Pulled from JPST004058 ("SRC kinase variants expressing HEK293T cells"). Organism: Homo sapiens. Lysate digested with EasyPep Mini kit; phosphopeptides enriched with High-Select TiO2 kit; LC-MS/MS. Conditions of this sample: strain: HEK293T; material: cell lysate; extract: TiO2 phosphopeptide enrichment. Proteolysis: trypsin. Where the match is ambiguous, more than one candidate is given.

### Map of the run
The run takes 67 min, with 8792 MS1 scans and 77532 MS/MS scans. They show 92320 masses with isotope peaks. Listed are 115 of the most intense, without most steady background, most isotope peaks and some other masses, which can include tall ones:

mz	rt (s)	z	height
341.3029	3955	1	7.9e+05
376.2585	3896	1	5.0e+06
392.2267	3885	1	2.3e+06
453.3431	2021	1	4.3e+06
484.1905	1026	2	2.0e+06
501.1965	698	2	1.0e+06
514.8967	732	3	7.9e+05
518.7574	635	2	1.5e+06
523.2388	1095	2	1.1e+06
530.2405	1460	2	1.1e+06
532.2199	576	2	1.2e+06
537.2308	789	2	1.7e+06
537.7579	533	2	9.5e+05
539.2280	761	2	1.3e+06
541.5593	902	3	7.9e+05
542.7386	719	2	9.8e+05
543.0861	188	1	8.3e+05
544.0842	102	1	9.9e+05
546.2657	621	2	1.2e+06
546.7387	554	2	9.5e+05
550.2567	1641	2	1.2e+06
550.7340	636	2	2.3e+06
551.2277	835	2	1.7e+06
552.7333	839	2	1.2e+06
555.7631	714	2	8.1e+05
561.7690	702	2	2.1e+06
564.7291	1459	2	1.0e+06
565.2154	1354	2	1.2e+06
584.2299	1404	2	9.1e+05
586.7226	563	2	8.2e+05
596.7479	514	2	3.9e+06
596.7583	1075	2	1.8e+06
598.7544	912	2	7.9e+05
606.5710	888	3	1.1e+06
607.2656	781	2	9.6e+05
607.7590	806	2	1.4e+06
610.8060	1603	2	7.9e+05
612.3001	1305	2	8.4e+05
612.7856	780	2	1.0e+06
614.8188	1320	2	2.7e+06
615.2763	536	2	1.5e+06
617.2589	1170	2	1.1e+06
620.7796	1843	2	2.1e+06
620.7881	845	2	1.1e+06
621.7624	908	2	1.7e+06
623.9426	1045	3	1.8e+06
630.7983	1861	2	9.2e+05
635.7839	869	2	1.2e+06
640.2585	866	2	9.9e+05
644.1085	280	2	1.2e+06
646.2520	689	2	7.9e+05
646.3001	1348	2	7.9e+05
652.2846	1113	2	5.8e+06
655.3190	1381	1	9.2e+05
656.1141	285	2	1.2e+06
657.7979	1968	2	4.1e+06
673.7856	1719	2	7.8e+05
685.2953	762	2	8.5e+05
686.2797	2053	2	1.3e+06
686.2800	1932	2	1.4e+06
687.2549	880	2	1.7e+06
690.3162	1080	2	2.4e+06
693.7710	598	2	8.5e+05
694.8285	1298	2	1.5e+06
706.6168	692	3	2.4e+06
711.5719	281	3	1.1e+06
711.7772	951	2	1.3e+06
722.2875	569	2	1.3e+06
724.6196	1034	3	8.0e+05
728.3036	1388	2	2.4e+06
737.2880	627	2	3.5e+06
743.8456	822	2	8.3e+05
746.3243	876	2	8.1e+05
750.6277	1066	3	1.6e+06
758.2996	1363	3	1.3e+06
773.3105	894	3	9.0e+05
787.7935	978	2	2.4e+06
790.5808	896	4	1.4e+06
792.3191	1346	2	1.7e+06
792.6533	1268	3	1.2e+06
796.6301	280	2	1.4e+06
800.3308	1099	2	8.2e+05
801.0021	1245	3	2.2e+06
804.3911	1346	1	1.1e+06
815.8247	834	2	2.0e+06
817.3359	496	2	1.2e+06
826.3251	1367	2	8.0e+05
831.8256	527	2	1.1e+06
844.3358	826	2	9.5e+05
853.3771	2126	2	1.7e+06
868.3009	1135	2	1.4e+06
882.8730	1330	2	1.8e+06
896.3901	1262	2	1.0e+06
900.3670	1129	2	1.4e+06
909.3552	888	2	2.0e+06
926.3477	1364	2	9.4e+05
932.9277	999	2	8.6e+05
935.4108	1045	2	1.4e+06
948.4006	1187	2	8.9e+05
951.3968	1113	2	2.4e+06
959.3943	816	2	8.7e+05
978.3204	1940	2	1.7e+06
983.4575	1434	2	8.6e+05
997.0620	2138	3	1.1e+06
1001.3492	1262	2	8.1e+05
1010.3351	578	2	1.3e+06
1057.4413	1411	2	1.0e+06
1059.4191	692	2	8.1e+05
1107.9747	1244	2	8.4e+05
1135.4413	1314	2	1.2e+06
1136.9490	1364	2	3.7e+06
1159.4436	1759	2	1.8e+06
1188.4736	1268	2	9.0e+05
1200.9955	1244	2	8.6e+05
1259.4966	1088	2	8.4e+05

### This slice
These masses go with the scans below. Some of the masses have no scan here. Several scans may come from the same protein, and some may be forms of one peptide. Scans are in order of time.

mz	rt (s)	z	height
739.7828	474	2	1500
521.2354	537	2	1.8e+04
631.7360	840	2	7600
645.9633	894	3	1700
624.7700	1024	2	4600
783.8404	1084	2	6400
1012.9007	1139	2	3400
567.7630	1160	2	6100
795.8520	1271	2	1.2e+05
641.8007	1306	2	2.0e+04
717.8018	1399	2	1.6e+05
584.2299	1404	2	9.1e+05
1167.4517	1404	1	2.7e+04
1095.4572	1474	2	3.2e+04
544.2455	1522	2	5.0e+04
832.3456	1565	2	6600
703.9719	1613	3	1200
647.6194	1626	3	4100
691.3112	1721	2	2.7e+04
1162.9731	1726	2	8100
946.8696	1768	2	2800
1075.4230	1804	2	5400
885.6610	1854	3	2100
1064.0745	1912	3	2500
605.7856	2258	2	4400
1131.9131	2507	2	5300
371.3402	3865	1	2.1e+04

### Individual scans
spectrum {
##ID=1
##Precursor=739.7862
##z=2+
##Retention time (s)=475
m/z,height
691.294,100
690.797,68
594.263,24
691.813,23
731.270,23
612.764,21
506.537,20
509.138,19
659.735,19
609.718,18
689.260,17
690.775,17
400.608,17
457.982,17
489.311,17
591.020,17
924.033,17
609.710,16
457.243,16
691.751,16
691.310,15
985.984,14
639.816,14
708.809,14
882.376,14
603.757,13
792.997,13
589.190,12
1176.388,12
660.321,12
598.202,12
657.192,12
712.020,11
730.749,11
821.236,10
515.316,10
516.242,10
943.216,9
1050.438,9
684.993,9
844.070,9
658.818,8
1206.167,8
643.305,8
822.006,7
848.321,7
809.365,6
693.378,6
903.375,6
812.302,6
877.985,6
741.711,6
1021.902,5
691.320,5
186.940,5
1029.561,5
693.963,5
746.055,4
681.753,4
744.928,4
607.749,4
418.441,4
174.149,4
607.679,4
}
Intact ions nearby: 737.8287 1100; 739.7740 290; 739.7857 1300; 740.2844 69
Possible identities: unidentified

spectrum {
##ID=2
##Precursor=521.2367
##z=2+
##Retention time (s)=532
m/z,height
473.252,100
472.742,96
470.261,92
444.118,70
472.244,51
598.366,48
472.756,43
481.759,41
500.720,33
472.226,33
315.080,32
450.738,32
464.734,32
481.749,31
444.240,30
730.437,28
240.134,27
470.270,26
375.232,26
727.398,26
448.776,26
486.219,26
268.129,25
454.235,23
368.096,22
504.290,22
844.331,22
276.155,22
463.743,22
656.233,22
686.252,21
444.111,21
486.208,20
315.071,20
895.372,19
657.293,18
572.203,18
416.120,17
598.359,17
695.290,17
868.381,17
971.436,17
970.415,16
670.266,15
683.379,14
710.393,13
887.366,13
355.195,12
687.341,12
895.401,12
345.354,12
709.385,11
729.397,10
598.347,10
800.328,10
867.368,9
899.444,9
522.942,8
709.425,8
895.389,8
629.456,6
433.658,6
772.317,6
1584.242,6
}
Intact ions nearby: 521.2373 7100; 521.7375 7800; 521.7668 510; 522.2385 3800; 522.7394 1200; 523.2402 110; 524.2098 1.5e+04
Possible identities:
#1 AY[+79.9663]EKPPEK (high)
From: Interleukin enhancer-binding factor 2 (ILF2, Q12905)
Annotation:
ion	m/z
y_2	276.155
y_4	470.261
y_5	598.359
y_6	727.398
y_7	970.415
b_2	315.071
b_3	444.118
b_4	572.203
b_7	895.372
y_3-H2O	355.195
y_6-H2O	709.385
a_3	416.120
a_7	867.368
parent-H3PO4^2+	472.244

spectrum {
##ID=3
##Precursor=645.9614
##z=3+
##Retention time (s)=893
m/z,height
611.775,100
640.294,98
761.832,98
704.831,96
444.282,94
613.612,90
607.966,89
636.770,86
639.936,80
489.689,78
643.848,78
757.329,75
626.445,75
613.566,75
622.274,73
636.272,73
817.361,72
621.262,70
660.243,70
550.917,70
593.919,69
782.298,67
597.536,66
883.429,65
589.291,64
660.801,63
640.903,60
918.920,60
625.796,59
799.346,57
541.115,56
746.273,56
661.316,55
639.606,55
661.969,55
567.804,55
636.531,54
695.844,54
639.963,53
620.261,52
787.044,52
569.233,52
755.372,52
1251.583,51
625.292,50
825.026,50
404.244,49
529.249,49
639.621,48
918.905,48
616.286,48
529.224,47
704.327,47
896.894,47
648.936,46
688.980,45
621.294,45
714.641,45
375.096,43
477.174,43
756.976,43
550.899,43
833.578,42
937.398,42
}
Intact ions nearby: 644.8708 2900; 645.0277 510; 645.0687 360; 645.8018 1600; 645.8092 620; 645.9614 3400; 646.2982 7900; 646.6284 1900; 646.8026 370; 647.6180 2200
Possible identities:
#1 VGEQDSAPTQEKPTS[+79.9663]PGK (medium)
#2 VGEQDSAPTQEKPT[+79.9663]SPGK (very low)
From: Isoform 4 of Sorbin and SH3 domain-containing protein 1 (SORBS1, Q9BX66-4) (or a close relative)
Annotation, taking the likeliest candidate:
ion	m/z
y_5	569.233
y_11^2+	625.292
y_12^2+	660.801
y_13^2+	704.327
y_14^2+	761.832
y_15^3+	550.917
y_17^2+	918.905
b_5	529.224
y_11-H2O^2+	616.286
y_15-NH3^2+	817.361
parent-H2O^3+	639.963
parent-NH3^3+	640.294
y_11^2+ M+1	625.796

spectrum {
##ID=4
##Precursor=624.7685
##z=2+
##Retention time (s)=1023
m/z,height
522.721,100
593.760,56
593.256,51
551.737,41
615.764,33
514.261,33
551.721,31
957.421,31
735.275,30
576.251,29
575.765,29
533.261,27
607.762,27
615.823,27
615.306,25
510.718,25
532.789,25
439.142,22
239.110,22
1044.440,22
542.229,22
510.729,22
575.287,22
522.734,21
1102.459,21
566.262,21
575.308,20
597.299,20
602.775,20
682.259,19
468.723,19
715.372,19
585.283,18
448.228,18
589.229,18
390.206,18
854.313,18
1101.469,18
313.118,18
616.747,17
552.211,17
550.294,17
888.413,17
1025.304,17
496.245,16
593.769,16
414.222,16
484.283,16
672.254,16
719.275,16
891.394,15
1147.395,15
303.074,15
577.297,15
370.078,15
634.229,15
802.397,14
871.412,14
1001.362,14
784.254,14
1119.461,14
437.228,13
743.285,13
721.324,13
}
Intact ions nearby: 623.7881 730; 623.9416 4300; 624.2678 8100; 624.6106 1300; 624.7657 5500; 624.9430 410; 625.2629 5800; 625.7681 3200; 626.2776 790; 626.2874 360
Possible identities:
#1 FGSY[+79.9663]VTHETK (high)
From: Dynein light chain 1, cytoplasmic (DYNLL1, P63167) (or a close relative)
Annotation:
ion	m/z
y_4	514.261
y_5	615.306
y_7	957.421
y_8	1044.440
y_8^2+	522.721
y_9	1101.469
b_5	634.229
b_6	735.275
b_8	1001.362
b_9^2+	551.721
y_4-H2O	496.245
y_5-H2O	597.299
y_9-H2O^2+	542.229
b_7-H2O	854.313
parent-H2O^2+	615.764

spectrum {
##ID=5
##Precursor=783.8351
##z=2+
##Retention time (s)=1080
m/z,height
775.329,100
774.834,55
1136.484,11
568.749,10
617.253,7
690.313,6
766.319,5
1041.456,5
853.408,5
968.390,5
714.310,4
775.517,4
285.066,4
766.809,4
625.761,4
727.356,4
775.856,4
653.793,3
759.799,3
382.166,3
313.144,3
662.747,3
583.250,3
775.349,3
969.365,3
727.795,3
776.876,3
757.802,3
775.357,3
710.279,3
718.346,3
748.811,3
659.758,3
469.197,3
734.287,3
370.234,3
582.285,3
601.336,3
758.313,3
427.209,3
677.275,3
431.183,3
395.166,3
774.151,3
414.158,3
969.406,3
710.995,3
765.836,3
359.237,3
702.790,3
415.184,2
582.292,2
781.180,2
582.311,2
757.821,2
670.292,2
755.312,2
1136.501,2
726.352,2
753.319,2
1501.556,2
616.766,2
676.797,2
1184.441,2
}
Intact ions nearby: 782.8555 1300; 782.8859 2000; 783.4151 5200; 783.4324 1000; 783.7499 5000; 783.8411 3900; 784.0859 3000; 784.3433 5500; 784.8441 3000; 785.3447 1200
Possible identities:
#1 QSTNPADNY[+79.9663]HLAR (fairly high)
From: Transcription initiation factor TFIID subunit 8 (TAF8, Q7Z7C8)
Annotation:
ion	m/z
y_3	359.237
y_7	968.390
y_9	1136.484
y_9^2+	568.749
y_10^2+	625.761
b_4	431.183
b_7	714.310
y_10-H2O^2+	616.766
y_10-NH3^2+	617.253
b_4-NH3	414.158
parent-H2O^2+	774.834
parent-NH3^2+	775.329

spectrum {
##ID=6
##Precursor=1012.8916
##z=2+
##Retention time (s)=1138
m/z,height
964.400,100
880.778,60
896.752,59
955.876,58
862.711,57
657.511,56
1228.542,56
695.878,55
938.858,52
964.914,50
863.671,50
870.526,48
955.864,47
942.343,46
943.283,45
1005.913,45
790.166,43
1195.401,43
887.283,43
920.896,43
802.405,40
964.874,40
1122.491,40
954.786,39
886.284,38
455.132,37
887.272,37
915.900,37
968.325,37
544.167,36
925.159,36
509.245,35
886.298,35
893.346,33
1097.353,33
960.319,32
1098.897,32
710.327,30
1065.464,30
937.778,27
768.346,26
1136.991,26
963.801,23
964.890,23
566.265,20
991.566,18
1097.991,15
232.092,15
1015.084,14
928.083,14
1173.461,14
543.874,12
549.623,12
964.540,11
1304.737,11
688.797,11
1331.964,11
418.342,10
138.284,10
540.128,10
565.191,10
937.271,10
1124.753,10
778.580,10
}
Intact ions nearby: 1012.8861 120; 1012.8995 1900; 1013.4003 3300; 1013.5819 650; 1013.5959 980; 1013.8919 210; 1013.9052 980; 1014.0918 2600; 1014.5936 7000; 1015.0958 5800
Possible identities:
#1 GGPY[+79.9663]GGGNYGPGGSGGSGGYGGR (medium)
#2 GGPYGGGNY[+79.9663]GPGGSGGSGGYGGR (very low)
From: Heterogeneous nuclear ribonucleoproteins A2/B1 (HNRNPA2B1, P22626)
Annotation, taking the likeliest candidate:
ion	m/z
y_5	509.245
y_6	566.265
y_8	710.327
y_13	1065.464
y_14	1122.491
y_21^2+	955.876
b_4	455.132
b_10	960.319
b_9-NH3	886.284
b_10-NH3	943.283
b_12-NH3	1097.353
b_9-NH3 M+1	887.283

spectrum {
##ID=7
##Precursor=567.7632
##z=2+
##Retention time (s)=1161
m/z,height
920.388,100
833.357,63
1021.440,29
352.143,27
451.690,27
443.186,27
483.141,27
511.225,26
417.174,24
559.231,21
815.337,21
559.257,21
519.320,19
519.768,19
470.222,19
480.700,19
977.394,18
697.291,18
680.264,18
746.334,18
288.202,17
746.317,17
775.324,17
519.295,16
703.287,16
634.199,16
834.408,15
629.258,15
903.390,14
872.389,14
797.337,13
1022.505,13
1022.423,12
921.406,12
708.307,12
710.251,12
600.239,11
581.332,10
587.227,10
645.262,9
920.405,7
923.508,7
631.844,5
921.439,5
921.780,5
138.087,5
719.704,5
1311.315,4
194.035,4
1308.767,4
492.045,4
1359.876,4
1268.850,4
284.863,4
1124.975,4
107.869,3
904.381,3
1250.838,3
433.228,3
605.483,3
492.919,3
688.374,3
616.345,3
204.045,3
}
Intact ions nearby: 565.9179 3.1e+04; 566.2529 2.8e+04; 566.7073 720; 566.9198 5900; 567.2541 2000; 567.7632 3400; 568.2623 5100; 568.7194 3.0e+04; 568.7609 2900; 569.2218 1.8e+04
Possible identities:
#1 LTSSTY[+79.9663]NLR (fairly high)
From: Isoform 3 of Ligand-dependent corepressor (LCOR, Q96JN0-3)
Annotation:
ion	m/z
y_2	288.202
y_5	746.317
y_6	833.357
y_6^2+	417.174
y_7	920.388
y_8	1021.440
y_8^2+	511.225
y_6-H2O	815.337
y_7-H2O^2+	451.690
parent-NH3^2+	559.257

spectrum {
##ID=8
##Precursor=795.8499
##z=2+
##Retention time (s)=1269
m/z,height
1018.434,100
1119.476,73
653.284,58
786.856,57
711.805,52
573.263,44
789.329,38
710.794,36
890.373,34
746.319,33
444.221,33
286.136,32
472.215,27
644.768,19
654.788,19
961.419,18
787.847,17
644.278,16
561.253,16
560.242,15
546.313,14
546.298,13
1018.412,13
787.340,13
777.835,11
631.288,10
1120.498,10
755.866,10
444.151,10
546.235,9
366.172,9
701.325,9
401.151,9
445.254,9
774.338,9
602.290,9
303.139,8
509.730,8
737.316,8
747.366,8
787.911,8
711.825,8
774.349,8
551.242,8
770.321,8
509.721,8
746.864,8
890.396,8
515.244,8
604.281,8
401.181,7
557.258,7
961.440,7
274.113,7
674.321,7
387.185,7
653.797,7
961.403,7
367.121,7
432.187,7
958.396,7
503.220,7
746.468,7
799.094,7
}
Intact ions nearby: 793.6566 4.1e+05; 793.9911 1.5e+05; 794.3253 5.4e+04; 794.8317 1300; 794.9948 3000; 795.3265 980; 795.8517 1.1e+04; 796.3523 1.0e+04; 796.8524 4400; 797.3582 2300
Possible identities:
#1 VADWTGATY[+79.9663]QDKR (high)
From: Eukaryotic translation initiation factor 3 subunit D (EIF3D, O15371)
Annotation:
ion	m/z
y_4	546.298
y_5	789.329
y_6	890.373
y_7	961.419
y_8	1018.434
y_8^2+	509.721
y_9	1119.476
y_9^2+	560.242
y_10^2+	653.284
y_11^2+	710.794
y_12^2+	746.319
b_3	286.136
b_4	472.215
b_5	573.263
b_7	701.325
y_9-H2O^2+	551.242
y_10-H2O^2+	644.278
y_10-NH3^2+	644.768
y_12-H2O^2+	737.316
a_4	444.221
parent-H3PO4^2+	746.864
parent-H2O^2+	786.856
parent-NH3^2+	787.340
parent-H3PO4^2+ M+1	747.366
parent-NH3^2+ M+1	787.847

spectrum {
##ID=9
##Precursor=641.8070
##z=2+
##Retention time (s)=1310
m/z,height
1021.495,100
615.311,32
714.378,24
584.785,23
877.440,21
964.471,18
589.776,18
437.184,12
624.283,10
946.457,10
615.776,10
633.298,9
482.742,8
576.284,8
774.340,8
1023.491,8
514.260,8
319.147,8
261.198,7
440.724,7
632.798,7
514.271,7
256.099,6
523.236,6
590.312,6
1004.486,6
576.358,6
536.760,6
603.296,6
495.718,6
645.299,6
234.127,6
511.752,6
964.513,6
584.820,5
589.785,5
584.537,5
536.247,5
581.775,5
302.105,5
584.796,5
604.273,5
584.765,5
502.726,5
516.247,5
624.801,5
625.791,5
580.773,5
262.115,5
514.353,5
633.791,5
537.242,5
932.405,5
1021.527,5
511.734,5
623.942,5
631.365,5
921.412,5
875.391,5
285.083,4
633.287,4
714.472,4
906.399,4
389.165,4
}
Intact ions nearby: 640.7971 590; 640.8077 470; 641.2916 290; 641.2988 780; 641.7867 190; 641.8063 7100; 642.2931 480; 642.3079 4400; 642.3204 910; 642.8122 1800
Possible identities:
#1 NFGSYVTHETK (high)
From: Dynein light chain 1, cytoplasmic (DYNLL1, P63167) (or a close relative)
Annotation:
ion	m/z
y_4	514.260
y_5	615.311
y_6	714.378
y_7	877.440
y_8	964.471
y_8^2+	482.742
y_9	1021.495
y_10^2+	584.785
b_2	262.115
b_8	906.399
y_8-H2O	946.457
a_2	234.127
parent-H2O^2+	632.798
parent-NH3^2+	633.298

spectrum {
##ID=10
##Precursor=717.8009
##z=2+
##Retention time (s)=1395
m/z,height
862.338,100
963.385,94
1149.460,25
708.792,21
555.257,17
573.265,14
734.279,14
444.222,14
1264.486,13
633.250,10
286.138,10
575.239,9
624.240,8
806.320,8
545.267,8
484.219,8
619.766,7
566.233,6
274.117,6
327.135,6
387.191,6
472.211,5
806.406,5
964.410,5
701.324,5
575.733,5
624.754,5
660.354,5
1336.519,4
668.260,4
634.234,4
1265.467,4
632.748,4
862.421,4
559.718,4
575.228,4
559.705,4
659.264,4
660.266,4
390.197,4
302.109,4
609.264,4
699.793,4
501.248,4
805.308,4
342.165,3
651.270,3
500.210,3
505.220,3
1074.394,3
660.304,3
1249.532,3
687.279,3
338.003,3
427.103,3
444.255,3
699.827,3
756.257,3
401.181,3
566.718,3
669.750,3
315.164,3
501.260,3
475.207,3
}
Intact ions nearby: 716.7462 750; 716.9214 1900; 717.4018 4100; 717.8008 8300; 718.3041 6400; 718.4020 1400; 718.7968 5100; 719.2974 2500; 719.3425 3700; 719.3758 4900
Relative to scan 8, the neutral mass is about 156.10 Da lighter. The peaks in common include that scan's b_3, b_4, b_5 and b_7. Shifted by that mass: scan 8's y_4 to 390.197 (y_3 here), y_6 to 734.279 (y_5 here), y_7 to 805.308 (y_6 here), y_8 to 862.338 (y_7 here), y_9 to 963.385 (y_8 here).
Possible identities:
#1 VADWTGATY[+79.9663]QDK (high)
From: Eukaryotic translation initiation factor 3 subunit D (EIF3D, O15371)
Annotation:
ion	m/z
y_3	390.197
y_5	734.279
y_6	805.308
y_7	862.338
y_8	963.385
y_9	1149.460
y_9^2+	575.239
y_10	1264.486
y_10^2+	632.748
y_11^2+	668.260
b_3	286.138
b_4	472.211
b_5	573.265
b_7	701.324
y_9-H2O^2+	566.233
y_9-NH3^2+	566.718
y_10-NH3^2+	624.240
y_11-H2O^2+	659.264
b_5-H2O	555.257
a_4	444.222
a_5	545.267
parent-H2O^2+	708.792

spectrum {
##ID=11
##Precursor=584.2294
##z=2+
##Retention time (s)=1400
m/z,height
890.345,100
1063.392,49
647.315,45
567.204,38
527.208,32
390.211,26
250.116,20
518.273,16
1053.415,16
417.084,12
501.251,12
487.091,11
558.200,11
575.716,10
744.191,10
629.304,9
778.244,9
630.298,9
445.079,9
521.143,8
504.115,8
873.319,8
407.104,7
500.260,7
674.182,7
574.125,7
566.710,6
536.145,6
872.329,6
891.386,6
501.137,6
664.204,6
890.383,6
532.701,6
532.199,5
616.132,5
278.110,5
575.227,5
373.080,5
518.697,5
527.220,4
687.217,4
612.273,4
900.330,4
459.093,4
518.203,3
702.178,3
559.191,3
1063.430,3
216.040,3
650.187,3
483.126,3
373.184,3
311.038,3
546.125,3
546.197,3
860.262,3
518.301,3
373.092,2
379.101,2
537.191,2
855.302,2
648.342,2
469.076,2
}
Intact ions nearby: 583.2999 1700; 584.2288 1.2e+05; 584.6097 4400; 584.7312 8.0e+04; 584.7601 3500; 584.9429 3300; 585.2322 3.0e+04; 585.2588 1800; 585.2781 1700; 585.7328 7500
Possible identities:
#1 NYY[+79.9663]EQWGK (high)
From: Heterogeneous nuclear ribonucleoproteins A2/B1 (HNRNPA2B1, P22626)
Annotation:
ion	m/z
y_3	390.211
y_4	518.273
y_5	647.315
y_6	890.345
y_7	1053.415
y_7^2+	527.208
b_2	278.110
b_3	521.143
b_4	650.187
b_5	778.244
y_3-NH3	373.184
y_4-H2O	500.260
y_4-NH3	501.251
y_5-H2O	629.304
y_6-H2O	872.329
y_6-NH3	873.319
y_7-H2O^2+	518.203
y_7-NH3^2+	518.697
b_3-NH3	504.115
a_2	250.116
parent-H2O^2+	575.227
parent-NH3^2+	575.716
int(Y[+79.9663]E)	373.080
int(Y[+79.9663]EQ-H2O)	483.126
int(Y[+79.9663]EQ)	501.137
int(YY[+79.9663]E)	536.145
int(YY[+79.9663]EQ)	664.204
int(Y[+79.9663]EQW)	687.217

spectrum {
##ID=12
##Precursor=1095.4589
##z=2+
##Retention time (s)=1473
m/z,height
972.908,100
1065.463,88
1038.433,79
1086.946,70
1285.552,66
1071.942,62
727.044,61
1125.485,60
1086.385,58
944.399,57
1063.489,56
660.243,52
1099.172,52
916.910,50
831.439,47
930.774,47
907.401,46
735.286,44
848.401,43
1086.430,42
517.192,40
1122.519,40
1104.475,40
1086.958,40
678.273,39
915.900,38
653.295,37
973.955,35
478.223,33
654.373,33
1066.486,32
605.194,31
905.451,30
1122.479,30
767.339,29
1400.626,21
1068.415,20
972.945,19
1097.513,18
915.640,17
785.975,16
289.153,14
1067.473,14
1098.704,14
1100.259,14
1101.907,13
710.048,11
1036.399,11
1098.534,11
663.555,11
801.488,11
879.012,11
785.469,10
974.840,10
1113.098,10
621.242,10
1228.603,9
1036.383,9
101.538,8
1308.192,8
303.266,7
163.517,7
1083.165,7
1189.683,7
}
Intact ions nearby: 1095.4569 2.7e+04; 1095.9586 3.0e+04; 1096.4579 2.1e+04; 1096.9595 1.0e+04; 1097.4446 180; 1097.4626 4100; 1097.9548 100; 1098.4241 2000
Possible identities:
#1 NMGGPYGGGNYGPGGSGGSGGYGGR (fairly high)
From: Heterogeneous nuclear ribonucleoproteins A2/B1 (HNRNPA2B1, P22626)
Annotation:
ion	m/z
y_7	653.295
y_9	767.339
y_13	1065.463
y_14	1122.479
y_15	1285.552
y_21^2+	915.900
y_22^2+	944.399
y_23^2+	972.908
y_24^2+	1038.433
b_11	1068.415
y_14-H2O	1104.475
b_7-NH3	660.243
parent-H2O^2+	1086.430
parent-NH3^2+	1086.946

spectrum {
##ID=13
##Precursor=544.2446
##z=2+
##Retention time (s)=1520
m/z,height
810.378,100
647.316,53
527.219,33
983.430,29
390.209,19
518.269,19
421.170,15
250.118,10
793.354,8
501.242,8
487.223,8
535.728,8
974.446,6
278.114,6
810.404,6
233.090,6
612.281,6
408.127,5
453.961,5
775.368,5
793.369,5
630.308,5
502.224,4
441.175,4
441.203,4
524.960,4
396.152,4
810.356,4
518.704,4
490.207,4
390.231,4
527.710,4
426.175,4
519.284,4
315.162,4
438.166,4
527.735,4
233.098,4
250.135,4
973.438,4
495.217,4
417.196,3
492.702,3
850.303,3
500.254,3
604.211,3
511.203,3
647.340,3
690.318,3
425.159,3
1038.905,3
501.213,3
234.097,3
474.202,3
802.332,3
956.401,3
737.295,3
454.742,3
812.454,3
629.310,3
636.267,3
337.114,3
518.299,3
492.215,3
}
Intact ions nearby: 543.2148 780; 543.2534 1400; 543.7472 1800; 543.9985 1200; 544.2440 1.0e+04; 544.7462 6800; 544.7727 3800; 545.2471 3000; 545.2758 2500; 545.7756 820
Relative to scan 11, this peptide measures about 79.97 Da lighter. Recurring here: scan 11's b_2, y_3, y_4 and y_5. Moved by the same mass, divided by the ion's charge: that scan's b_3 to 441.175, y_6 to 810.378, y_7 to 973.438, y_7^2+ to 487.223.
Possible identities:
#1 NYYEQWGK (high)
From: Heterogeneous nuclear ribonucleoproteins A2/B1 (HNRNPA2B1, P22626)
Annotation:
ion	m/z
y_3	390.209
y_4	518.269
y_5	647.316
y_6	810.378
y_7	973.438
y_7^2+	487.223
b_2	278.114
b_3	441.175
y_4-NH3	501.242
y_5-H2O	629.310
y_6-NH3	793.354
y_7-NH3	956.401
a_2	250.118
parent-NH3^2+	535.728
int(YEQ)	421.170

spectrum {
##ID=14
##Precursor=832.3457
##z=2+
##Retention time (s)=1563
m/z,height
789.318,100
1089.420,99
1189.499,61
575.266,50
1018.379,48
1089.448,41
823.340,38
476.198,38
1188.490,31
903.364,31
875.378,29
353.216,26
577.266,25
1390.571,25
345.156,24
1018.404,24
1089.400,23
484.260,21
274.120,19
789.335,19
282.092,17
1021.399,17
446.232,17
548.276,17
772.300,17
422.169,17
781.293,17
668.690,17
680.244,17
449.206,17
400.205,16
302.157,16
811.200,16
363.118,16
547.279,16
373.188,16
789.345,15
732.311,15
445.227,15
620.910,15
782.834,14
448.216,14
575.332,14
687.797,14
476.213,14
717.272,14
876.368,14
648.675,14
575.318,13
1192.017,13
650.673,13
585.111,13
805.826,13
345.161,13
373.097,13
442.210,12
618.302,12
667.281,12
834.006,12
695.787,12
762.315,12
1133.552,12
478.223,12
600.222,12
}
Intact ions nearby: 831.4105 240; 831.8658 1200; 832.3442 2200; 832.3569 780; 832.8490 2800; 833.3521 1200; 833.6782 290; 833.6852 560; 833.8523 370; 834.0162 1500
Possible identities:
#1 LC[+57.0215]AMVADNPSY[+79.9663]NTK (high)
From: DNA ligase 3 (LIG3, P49916)
Annotation:
ion	m/z
y_6	789.318
y_7	903.364
y_8	1018.379
y_9	1089.420
y_10	1188.490
y_12	1390.571
y_12^2+	695.787
b_2	274.120
b_3	345.161
b_4	476.198
b_5	575.266
b_8	875.378
y_6-NH3	772.300
parent-H2O^2+	823.340
int(C[+57.0215]AM)	363.118
int(AMVA)	373.188

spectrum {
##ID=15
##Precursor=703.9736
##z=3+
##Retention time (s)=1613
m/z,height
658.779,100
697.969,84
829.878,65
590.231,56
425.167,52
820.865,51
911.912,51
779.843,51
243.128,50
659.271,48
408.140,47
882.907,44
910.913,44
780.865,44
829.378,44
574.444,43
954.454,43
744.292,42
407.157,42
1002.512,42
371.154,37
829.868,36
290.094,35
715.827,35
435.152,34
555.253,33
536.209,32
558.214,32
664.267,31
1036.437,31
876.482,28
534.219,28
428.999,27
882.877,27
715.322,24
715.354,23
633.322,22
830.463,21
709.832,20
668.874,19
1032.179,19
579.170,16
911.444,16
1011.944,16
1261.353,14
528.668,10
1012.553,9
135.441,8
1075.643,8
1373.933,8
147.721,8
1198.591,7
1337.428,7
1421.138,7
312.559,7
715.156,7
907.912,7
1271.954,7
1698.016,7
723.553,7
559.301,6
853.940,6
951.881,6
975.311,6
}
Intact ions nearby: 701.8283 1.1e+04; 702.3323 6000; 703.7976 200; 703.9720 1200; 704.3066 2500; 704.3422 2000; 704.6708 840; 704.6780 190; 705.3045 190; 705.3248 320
Possible identities:
#1 SDSYVELSQY[+79.9663]RDQHFR (fairly high)
From: Nuclear cap-binding protein subunit 2 (NCBP2, P52298)
Annotation:
ion	m/z
y_9^2+	658.779
y_10^2+	715.322
y_11^2+	779.843
y_12^2+	829.378
y_13^2+	910.913
y_15^2+	1011.944
b_3	290.094
y_12-NH3^2+	820.865
b_4-H2O	435.152
b_5-H2O	534.219
parent-H2O^3+	697.969
y_10^2+ M+1	715.827
y_12^2+ M+1	829.878

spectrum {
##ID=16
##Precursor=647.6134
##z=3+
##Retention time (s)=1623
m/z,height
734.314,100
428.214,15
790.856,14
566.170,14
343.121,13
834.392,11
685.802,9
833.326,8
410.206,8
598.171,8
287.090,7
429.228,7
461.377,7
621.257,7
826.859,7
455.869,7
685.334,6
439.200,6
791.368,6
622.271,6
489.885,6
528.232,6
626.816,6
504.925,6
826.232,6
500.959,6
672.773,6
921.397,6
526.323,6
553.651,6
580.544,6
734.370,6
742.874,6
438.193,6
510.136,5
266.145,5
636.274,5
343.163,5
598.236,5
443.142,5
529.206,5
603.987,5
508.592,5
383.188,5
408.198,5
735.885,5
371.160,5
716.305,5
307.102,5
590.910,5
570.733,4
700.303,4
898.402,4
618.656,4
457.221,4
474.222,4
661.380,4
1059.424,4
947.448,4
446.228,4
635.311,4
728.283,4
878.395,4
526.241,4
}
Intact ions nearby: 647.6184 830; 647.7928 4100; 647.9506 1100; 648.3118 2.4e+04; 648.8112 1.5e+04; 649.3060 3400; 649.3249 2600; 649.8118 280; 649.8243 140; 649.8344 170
Possible identities:
#1 EGSSIPELAHSDAY[+79.9663]QTR (fairly high)
From: A-kinase anchor protein 9 (AKAP9, Q99996)
Annotation:
ion	m/z
y_6	833.326
y_8^2+	529.206
y_10^2+	621.257
y_11^2+	685.802
y_12^2+	734.314
y_13^2+	790.856
b_5	474.222
b_7	700.303
b_4-H2O	343.121
int(PELAHS)	635.311

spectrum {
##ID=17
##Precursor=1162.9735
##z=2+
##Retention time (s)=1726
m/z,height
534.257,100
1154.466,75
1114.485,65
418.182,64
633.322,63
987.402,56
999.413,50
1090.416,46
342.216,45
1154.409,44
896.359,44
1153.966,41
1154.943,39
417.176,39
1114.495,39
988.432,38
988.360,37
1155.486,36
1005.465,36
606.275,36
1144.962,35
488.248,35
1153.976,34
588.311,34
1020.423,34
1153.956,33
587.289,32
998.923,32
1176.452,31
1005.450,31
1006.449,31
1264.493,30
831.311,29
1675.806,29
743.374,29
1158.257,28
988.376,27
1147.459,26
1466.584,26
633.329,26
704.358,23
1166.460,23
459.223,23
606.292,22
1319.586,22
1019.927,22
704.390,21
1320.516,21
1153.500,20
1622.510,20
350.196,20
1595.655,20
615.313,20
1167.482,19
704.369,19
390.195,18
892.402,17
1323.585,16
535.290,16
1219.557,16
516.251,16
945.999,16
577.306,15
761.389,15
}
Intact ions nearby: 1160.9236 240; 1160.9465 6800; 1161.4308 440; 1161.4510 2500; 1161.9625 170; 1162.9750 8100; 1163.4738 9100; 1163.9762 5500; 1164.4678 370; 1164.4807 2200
Possible identities:
#1 ADFTVVAGDEGSSTTGGS[+79.9663]SEENK (low)
#2 ADFTVVAGDEGSSTT[+79.9663]GGSSEENK (very low)
#3 ADFTVVAGDEGSSTTGGSS[+79.9663]EENK (very low)
From: DNA ligase 3 (LIG3, P49916)
Annotation, taking the likeliest candidate:
ion	m/z
y_3	390.195
y_5	606.275
y_9	988.360
y_11	1176.452
y_13	1320.516
y_18^2+	896.359
b_5	534.257
b_6	633.322
b_7	704.358
b_8	761.389
b_10	1005.450
y_15-H3PO4	1466.584
y_20-H2O^2+	987.402
b_4-H2O	417.176
b_5-H2O	516.251
b_6-H2O	615.313
b_8-H2O	743.374
b_14-H2O	1319.586
parent-H2O^2+	1153.966
parent-NH3^2+	1154.466
b_10 M+1	1006.449

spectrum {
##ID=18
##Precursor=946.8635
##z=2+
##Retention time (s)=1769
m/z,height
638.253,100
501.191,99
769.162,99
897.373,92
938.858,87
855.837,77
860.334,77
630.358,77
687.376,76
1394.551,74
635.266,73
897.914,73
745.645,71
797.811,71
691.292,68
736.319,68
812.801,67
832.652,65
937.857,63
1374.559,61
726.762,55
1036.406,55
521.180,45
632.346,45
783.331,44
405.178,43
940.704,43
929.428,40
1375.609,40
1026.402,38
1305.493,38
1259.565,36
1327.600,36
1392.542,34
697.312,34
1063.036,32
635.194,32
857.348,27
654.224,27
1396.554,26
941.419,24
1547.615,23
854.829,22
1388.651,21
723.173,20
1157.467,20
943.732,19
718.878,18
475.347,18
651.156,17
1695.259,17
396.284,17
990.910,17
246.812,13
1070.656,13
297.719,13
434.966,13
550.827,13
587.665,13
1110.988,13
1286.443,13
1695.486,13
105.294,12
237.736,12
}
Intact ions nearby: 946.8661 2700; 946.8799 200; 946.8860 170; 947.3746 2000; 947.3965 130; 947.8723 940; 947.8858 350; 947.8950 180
Possible identities:
#1 NAEGEPVC[+57.0215]NAC[+57.0215]GLY[+79.9663]MK (fairly high)
From: Transcription factor GATA-4 (GATA4, P43694) (or a close relative)
Annotation:
ion	m/z
y_3	521.180
y_5	691.292
y_11	1392.542
b_5	501.191
b_7	697.312
b_8	857.348
parent-H2O^2+	937.857

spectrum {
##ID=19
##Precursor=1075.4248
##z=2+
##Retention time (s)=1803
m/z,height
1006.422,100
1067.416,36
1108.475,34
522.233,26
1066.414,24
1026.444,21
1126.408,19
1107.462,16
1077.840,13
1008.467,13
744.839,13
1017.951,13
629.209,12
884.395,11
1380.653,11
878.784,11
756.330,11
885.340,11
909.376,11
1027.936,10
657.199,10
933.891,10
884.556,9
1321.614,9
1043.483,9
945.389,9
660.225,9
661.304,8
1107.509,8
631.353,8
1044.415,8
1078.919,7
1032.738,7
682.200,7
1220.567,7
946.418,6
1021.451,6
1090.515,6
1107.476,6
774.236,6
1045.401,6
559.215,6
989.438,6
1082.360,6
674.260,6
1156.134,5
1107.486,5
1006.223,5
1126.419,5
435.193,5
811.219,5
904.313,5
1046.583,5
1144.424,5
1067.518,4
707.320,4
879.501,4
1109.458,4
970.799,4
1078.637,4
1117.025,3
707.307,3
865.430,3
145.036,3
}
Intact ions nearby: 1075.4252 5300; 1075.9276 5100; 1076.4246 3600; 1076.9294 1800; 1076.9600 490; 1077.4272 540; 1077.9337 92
Possible identities:
#1 S[+79.9663]SEC[+57.0215]LDGTLTPSDGQSMER (medium)
#2 SS[+79.9663]EC[+57.0215]LDGTLTPSDGQSMER (very low)
From: Vacuolar fusion protein MON1 homolog A (MON1A, Q86VX9)
Annotation, taking the likeliest candidate:
ion	m/z
y_4	522.233
y_6	707.320
y_8	909.376
y_9	1006.422
y_10	1107.476
y_11	1220.567
y_12	1321.614
y_12^2+	661.304
b_5	657.199
b_10	1144.424
b_5-H3PO4	559.215
b_7-H2O	811.219
b_9-H3PO4	945.389
b_10-H2O	1126.408
parent-H3PO4^2+	1026.444
parent-H2O^2+	1066.414

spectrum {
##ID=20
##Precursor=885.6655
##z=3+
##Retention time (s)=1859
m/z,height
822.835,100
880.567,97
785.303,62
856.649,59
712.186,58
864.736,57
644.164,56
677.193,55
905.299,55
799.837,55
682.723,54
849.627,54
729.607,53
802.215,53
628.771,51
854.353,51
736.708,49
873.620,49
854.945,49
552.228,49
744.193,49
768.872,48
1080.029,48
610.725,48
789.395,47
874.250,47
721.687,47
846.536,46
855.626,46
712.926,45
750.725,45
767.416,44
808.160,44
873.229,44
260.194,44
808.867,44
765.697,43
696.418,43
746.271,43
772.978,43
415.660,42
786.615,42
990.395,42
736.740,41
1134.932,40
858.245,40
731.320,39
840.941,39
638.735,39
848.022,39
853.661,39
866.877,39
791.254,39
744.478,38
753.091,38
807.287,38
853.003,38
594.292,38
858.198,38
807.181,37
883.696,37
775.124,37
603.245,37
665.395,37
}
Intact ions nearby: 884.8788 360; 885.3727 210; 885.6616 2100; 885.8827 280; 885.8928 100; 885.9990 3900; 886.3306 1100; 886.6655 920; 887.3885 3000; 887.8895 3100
Possible identities:
#1 GFGDGY[+79.9663]NGYGGGPGGGNFGGSPGY[+79.9663]GGGR (very low)
#2 GFGDGY[+79.9663]NGYGGGPGGGNFGGS[+79.9663]PGYGGGR (very low)
#3 GFGDGYNGY[+79.9663]GGGPGGGNFGGSPGY[+79.9663]GGGR (very low)
From: Heterogeneous nuclear ribonucleoproteins A2/B1 (HNRNPA2B1, P22626), if the peptide is right
Annotation, taking the likeliest candidate:
ion	m/z
y_8^2+	415.660
y_12^2+	603.245
y_19^2+	822.835
b_6	677.193
b_7	791.254
y_18-H2O^2+	785.303
parent-H3PO4^3+	853.003

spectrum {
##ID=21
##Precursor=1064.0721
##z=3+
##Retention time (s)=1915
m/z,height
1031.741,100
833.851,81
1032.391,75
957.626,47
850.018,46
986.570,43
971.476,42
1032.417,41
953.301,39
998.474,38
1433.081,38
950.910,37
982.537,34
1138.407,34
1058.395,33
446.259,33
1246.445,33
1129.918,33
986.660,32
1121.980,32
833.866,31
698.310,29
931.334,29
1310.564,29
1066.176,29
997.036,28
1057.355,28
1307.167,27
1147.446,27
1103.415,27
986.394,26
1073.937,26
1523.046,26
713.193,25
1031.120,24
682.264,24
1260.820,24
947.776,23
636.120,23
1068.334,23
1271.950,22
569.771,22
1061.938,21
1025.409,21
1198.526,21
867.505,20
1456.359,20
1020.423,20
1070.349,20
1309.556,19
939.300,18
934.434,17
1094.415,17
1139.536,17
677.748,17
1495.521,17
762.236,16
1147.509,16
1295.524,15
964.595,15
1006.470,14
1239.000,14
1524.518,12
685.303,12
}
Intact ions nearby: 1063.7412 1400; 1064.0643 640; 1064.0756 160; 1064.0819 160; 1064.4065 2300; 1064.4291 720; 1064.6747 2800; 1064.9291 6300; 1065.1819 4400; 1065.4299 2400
Possible identities: unknown

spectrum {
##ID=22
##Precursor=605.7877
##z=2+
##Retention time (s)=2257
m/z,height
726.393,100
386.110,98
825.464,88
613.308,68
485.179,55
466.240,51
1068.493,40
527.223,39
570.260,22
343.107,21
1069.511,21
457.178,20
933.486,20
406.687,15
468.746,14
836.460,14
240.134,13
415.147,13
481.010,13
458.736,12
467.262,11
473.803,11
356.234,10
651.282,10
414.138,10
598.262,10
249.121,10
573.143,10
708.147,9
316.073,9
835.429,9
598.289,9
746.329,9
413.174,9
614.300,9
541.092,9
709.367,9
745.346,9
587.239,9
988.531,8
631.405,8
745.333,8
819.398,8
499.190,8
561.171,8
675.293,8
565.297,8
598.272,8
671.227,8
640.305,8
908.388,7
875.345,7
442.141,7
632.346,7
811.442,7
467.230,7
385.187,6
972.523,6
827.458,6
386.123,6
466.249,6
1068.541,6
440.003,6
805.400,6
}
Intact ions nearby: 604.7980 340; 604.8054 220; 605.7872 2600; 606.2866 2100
Possible identities:
#1 AAY[+79.9663]VLFYQR (high)
From: Ubiquitin carboxyl-terminal hydrolase 11 (USP11, P51784) (or a close relative)
Annotation:
ion	m/z
y_3	466.240
y_4	613.308
y_5	726.393
y_6	825.464
y_7	1068.493
b_3	386.110
b_4	485.179
b_5	598.262
b_6	745.333
b_7	908.388
y_5-NH3	709.367
int(Y[+79.9663]V)	343.107
int(AY[+79.9663]VL)	527.223

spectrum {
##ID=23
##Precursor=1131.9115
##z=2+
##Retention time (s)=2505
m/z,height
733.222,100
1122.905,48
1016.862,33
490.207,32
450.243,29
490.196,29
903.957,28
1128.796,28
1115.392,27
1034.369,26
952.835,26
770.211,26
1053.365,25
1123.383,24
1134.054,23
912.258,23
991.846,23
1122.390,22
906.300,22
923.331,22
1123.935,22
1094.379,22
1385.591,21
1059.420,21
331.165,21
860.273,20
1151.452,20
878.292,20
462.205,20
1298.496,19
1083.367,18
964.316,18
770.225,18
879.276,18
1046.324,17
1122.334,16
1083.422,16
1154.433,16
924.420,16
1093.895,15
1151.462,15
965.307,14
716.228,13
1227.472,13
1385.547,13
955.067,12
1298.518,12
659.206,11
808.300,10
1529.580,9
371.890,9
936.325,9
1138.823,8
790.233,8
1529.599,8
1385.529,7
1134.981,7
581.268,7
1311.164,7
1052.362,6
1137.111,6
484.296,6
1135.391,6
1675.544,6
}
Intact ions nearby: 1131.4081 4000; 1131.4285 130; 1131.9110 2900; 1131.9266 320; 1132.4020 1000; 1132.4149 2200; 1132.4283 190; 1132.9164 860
Possible identities:
#1 SSGNSSSSGSGSGSTSAGSS[+79.9663]S[+79.9663]PGAR (very low)
#2 SSGNSSSSGSGSGSTSAGS[+79.9663]SS[+79.9663]PGAR (very low)
From: Aspartyl/asparaginyl beta-hydroxylase (ASPH, Q12797), if the peptide is right
Annotation, taking the likeliest candidate:
ion	m/z
y_8	878.292
b_15	1227.472
b_17	1385.547
b_19	1529.599
y_6-H2O	716.228
y_8-H2O	860.273
parent-H2O^2+	1122.905
parent-NH3^2+	1123.383

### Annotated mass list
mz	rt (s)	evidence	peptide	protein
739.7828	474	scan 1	not assigned	-
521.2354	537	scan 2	AY[+79.9663]EKPPEK	ILF2
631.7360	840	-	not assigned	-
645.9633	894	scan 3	VGEQDSAPTQEKPTS[+79.9663]PGK (site uncertain)	SORBS1 (or a close relative)
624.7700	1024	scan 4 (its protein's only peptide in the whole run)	FGSY[+79.9663]VTHETK	DYNLL1 (or a close relative) (rests on one peptide)
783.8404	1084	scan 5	QSTNPADNY[+79.9663]HLAR	TAF8
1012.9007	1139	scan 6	GGPY[+79.9663]GGGNYGPGGSGGSGGYGGR (site uncertain)	HNRNPA2B1
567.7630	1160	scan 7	LTSSTY[+79.9663]NLR	LCOR
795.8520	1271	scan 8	VADWTGATY[+79.9663]QDKR	EIF3D
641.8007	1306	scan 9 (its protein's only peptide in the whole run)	NFGSYVTHETK	DYNLL1 (or a close relative) (rests on one peptide)
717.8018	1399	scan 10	VADWTGATY[+79.9663]QDK	EIF3D
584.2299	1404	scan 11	NYY[+79.9663]EQWGK	HNRNPA2B1
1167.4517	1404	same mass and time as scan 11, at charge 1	NYY[+79.9663]EQWGK	HNRNPA2B1
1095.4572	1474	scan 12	NMGGPYGGGNYGPGGSGGSGGYGGR	HNRNPA2B1
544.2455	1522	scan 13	NYYEQWGK	HNRNPA2B1
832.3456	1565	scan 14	LC[+57.0215]AMVADNPSY[+79.9663]NTK	LIG3
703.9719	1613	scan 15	SDSYVELSQY[+79.9663]RDQHFR	NCBP2
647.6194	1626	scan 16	EGSSIPELAHSDAY[+79.9663]QTR	AKAP9
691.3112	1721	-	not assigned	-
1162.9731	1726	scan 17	ADFTVVAGDEGSSTTGGS[+79.9663]SEENK (site uncertain)	LIG3
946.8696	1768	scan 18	NAEGEPVC[+57.0215]NAC[+57.0215]GLY[+79.9663]MK	GATA4 (or a close relative)
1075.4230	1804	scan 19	S[+79.9663]SEC[+57.0215]LDGTLTPSDGQSMER (site uncertain)	MON1A
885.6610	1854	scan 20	GFGDGY[+79.9663]NGYGGGPGGGNFGGSPGY[+79.9663]GGGR (only a guess)	HNRNPA2B1, if the peptide is right
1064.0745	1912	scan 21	not assigned	-
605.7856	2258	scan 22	AAY[+79.9663]VLFYQR	USP11 (or a close relative)
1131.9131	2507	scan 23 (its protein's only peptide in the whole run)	SSGNSSSSGSGSGSTSAGSS[+79.9663]S[+79.9663]PGAR (only a guess)	ASPH, if the peptide is right (rests on one peptide)
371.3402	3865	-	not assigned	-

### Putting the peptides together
- Scans 4 and 9: 2 peptides of Dynein light chain 1, cytoplasmic (DYNLL1, P63167). These scans cover residues 61-71 of its 89 residues. Each could also come from a close relative.
- Scans 6, 11, 12 and 13: 3 peptides of Heterogeneous nuclear ribonucleoproteins A2/B1 (HNRNPA2B1, P22626). These scans cover residues 39-46 and 326-350 of its 353 residues. Scan 20 may belong here too.
- Scans 8 and 10: 2 peptides of Eukaryotic translation initiation factor 3 subunit D (EIF3D, O15371). These scans cover residues 42-54 of its 548 residues.
- Scans 14 and 17: 2 peptides of DNA ligase 3 (LIG3, P49916). These scans cover residues 269-282 and 836-858 of its 1009 residues.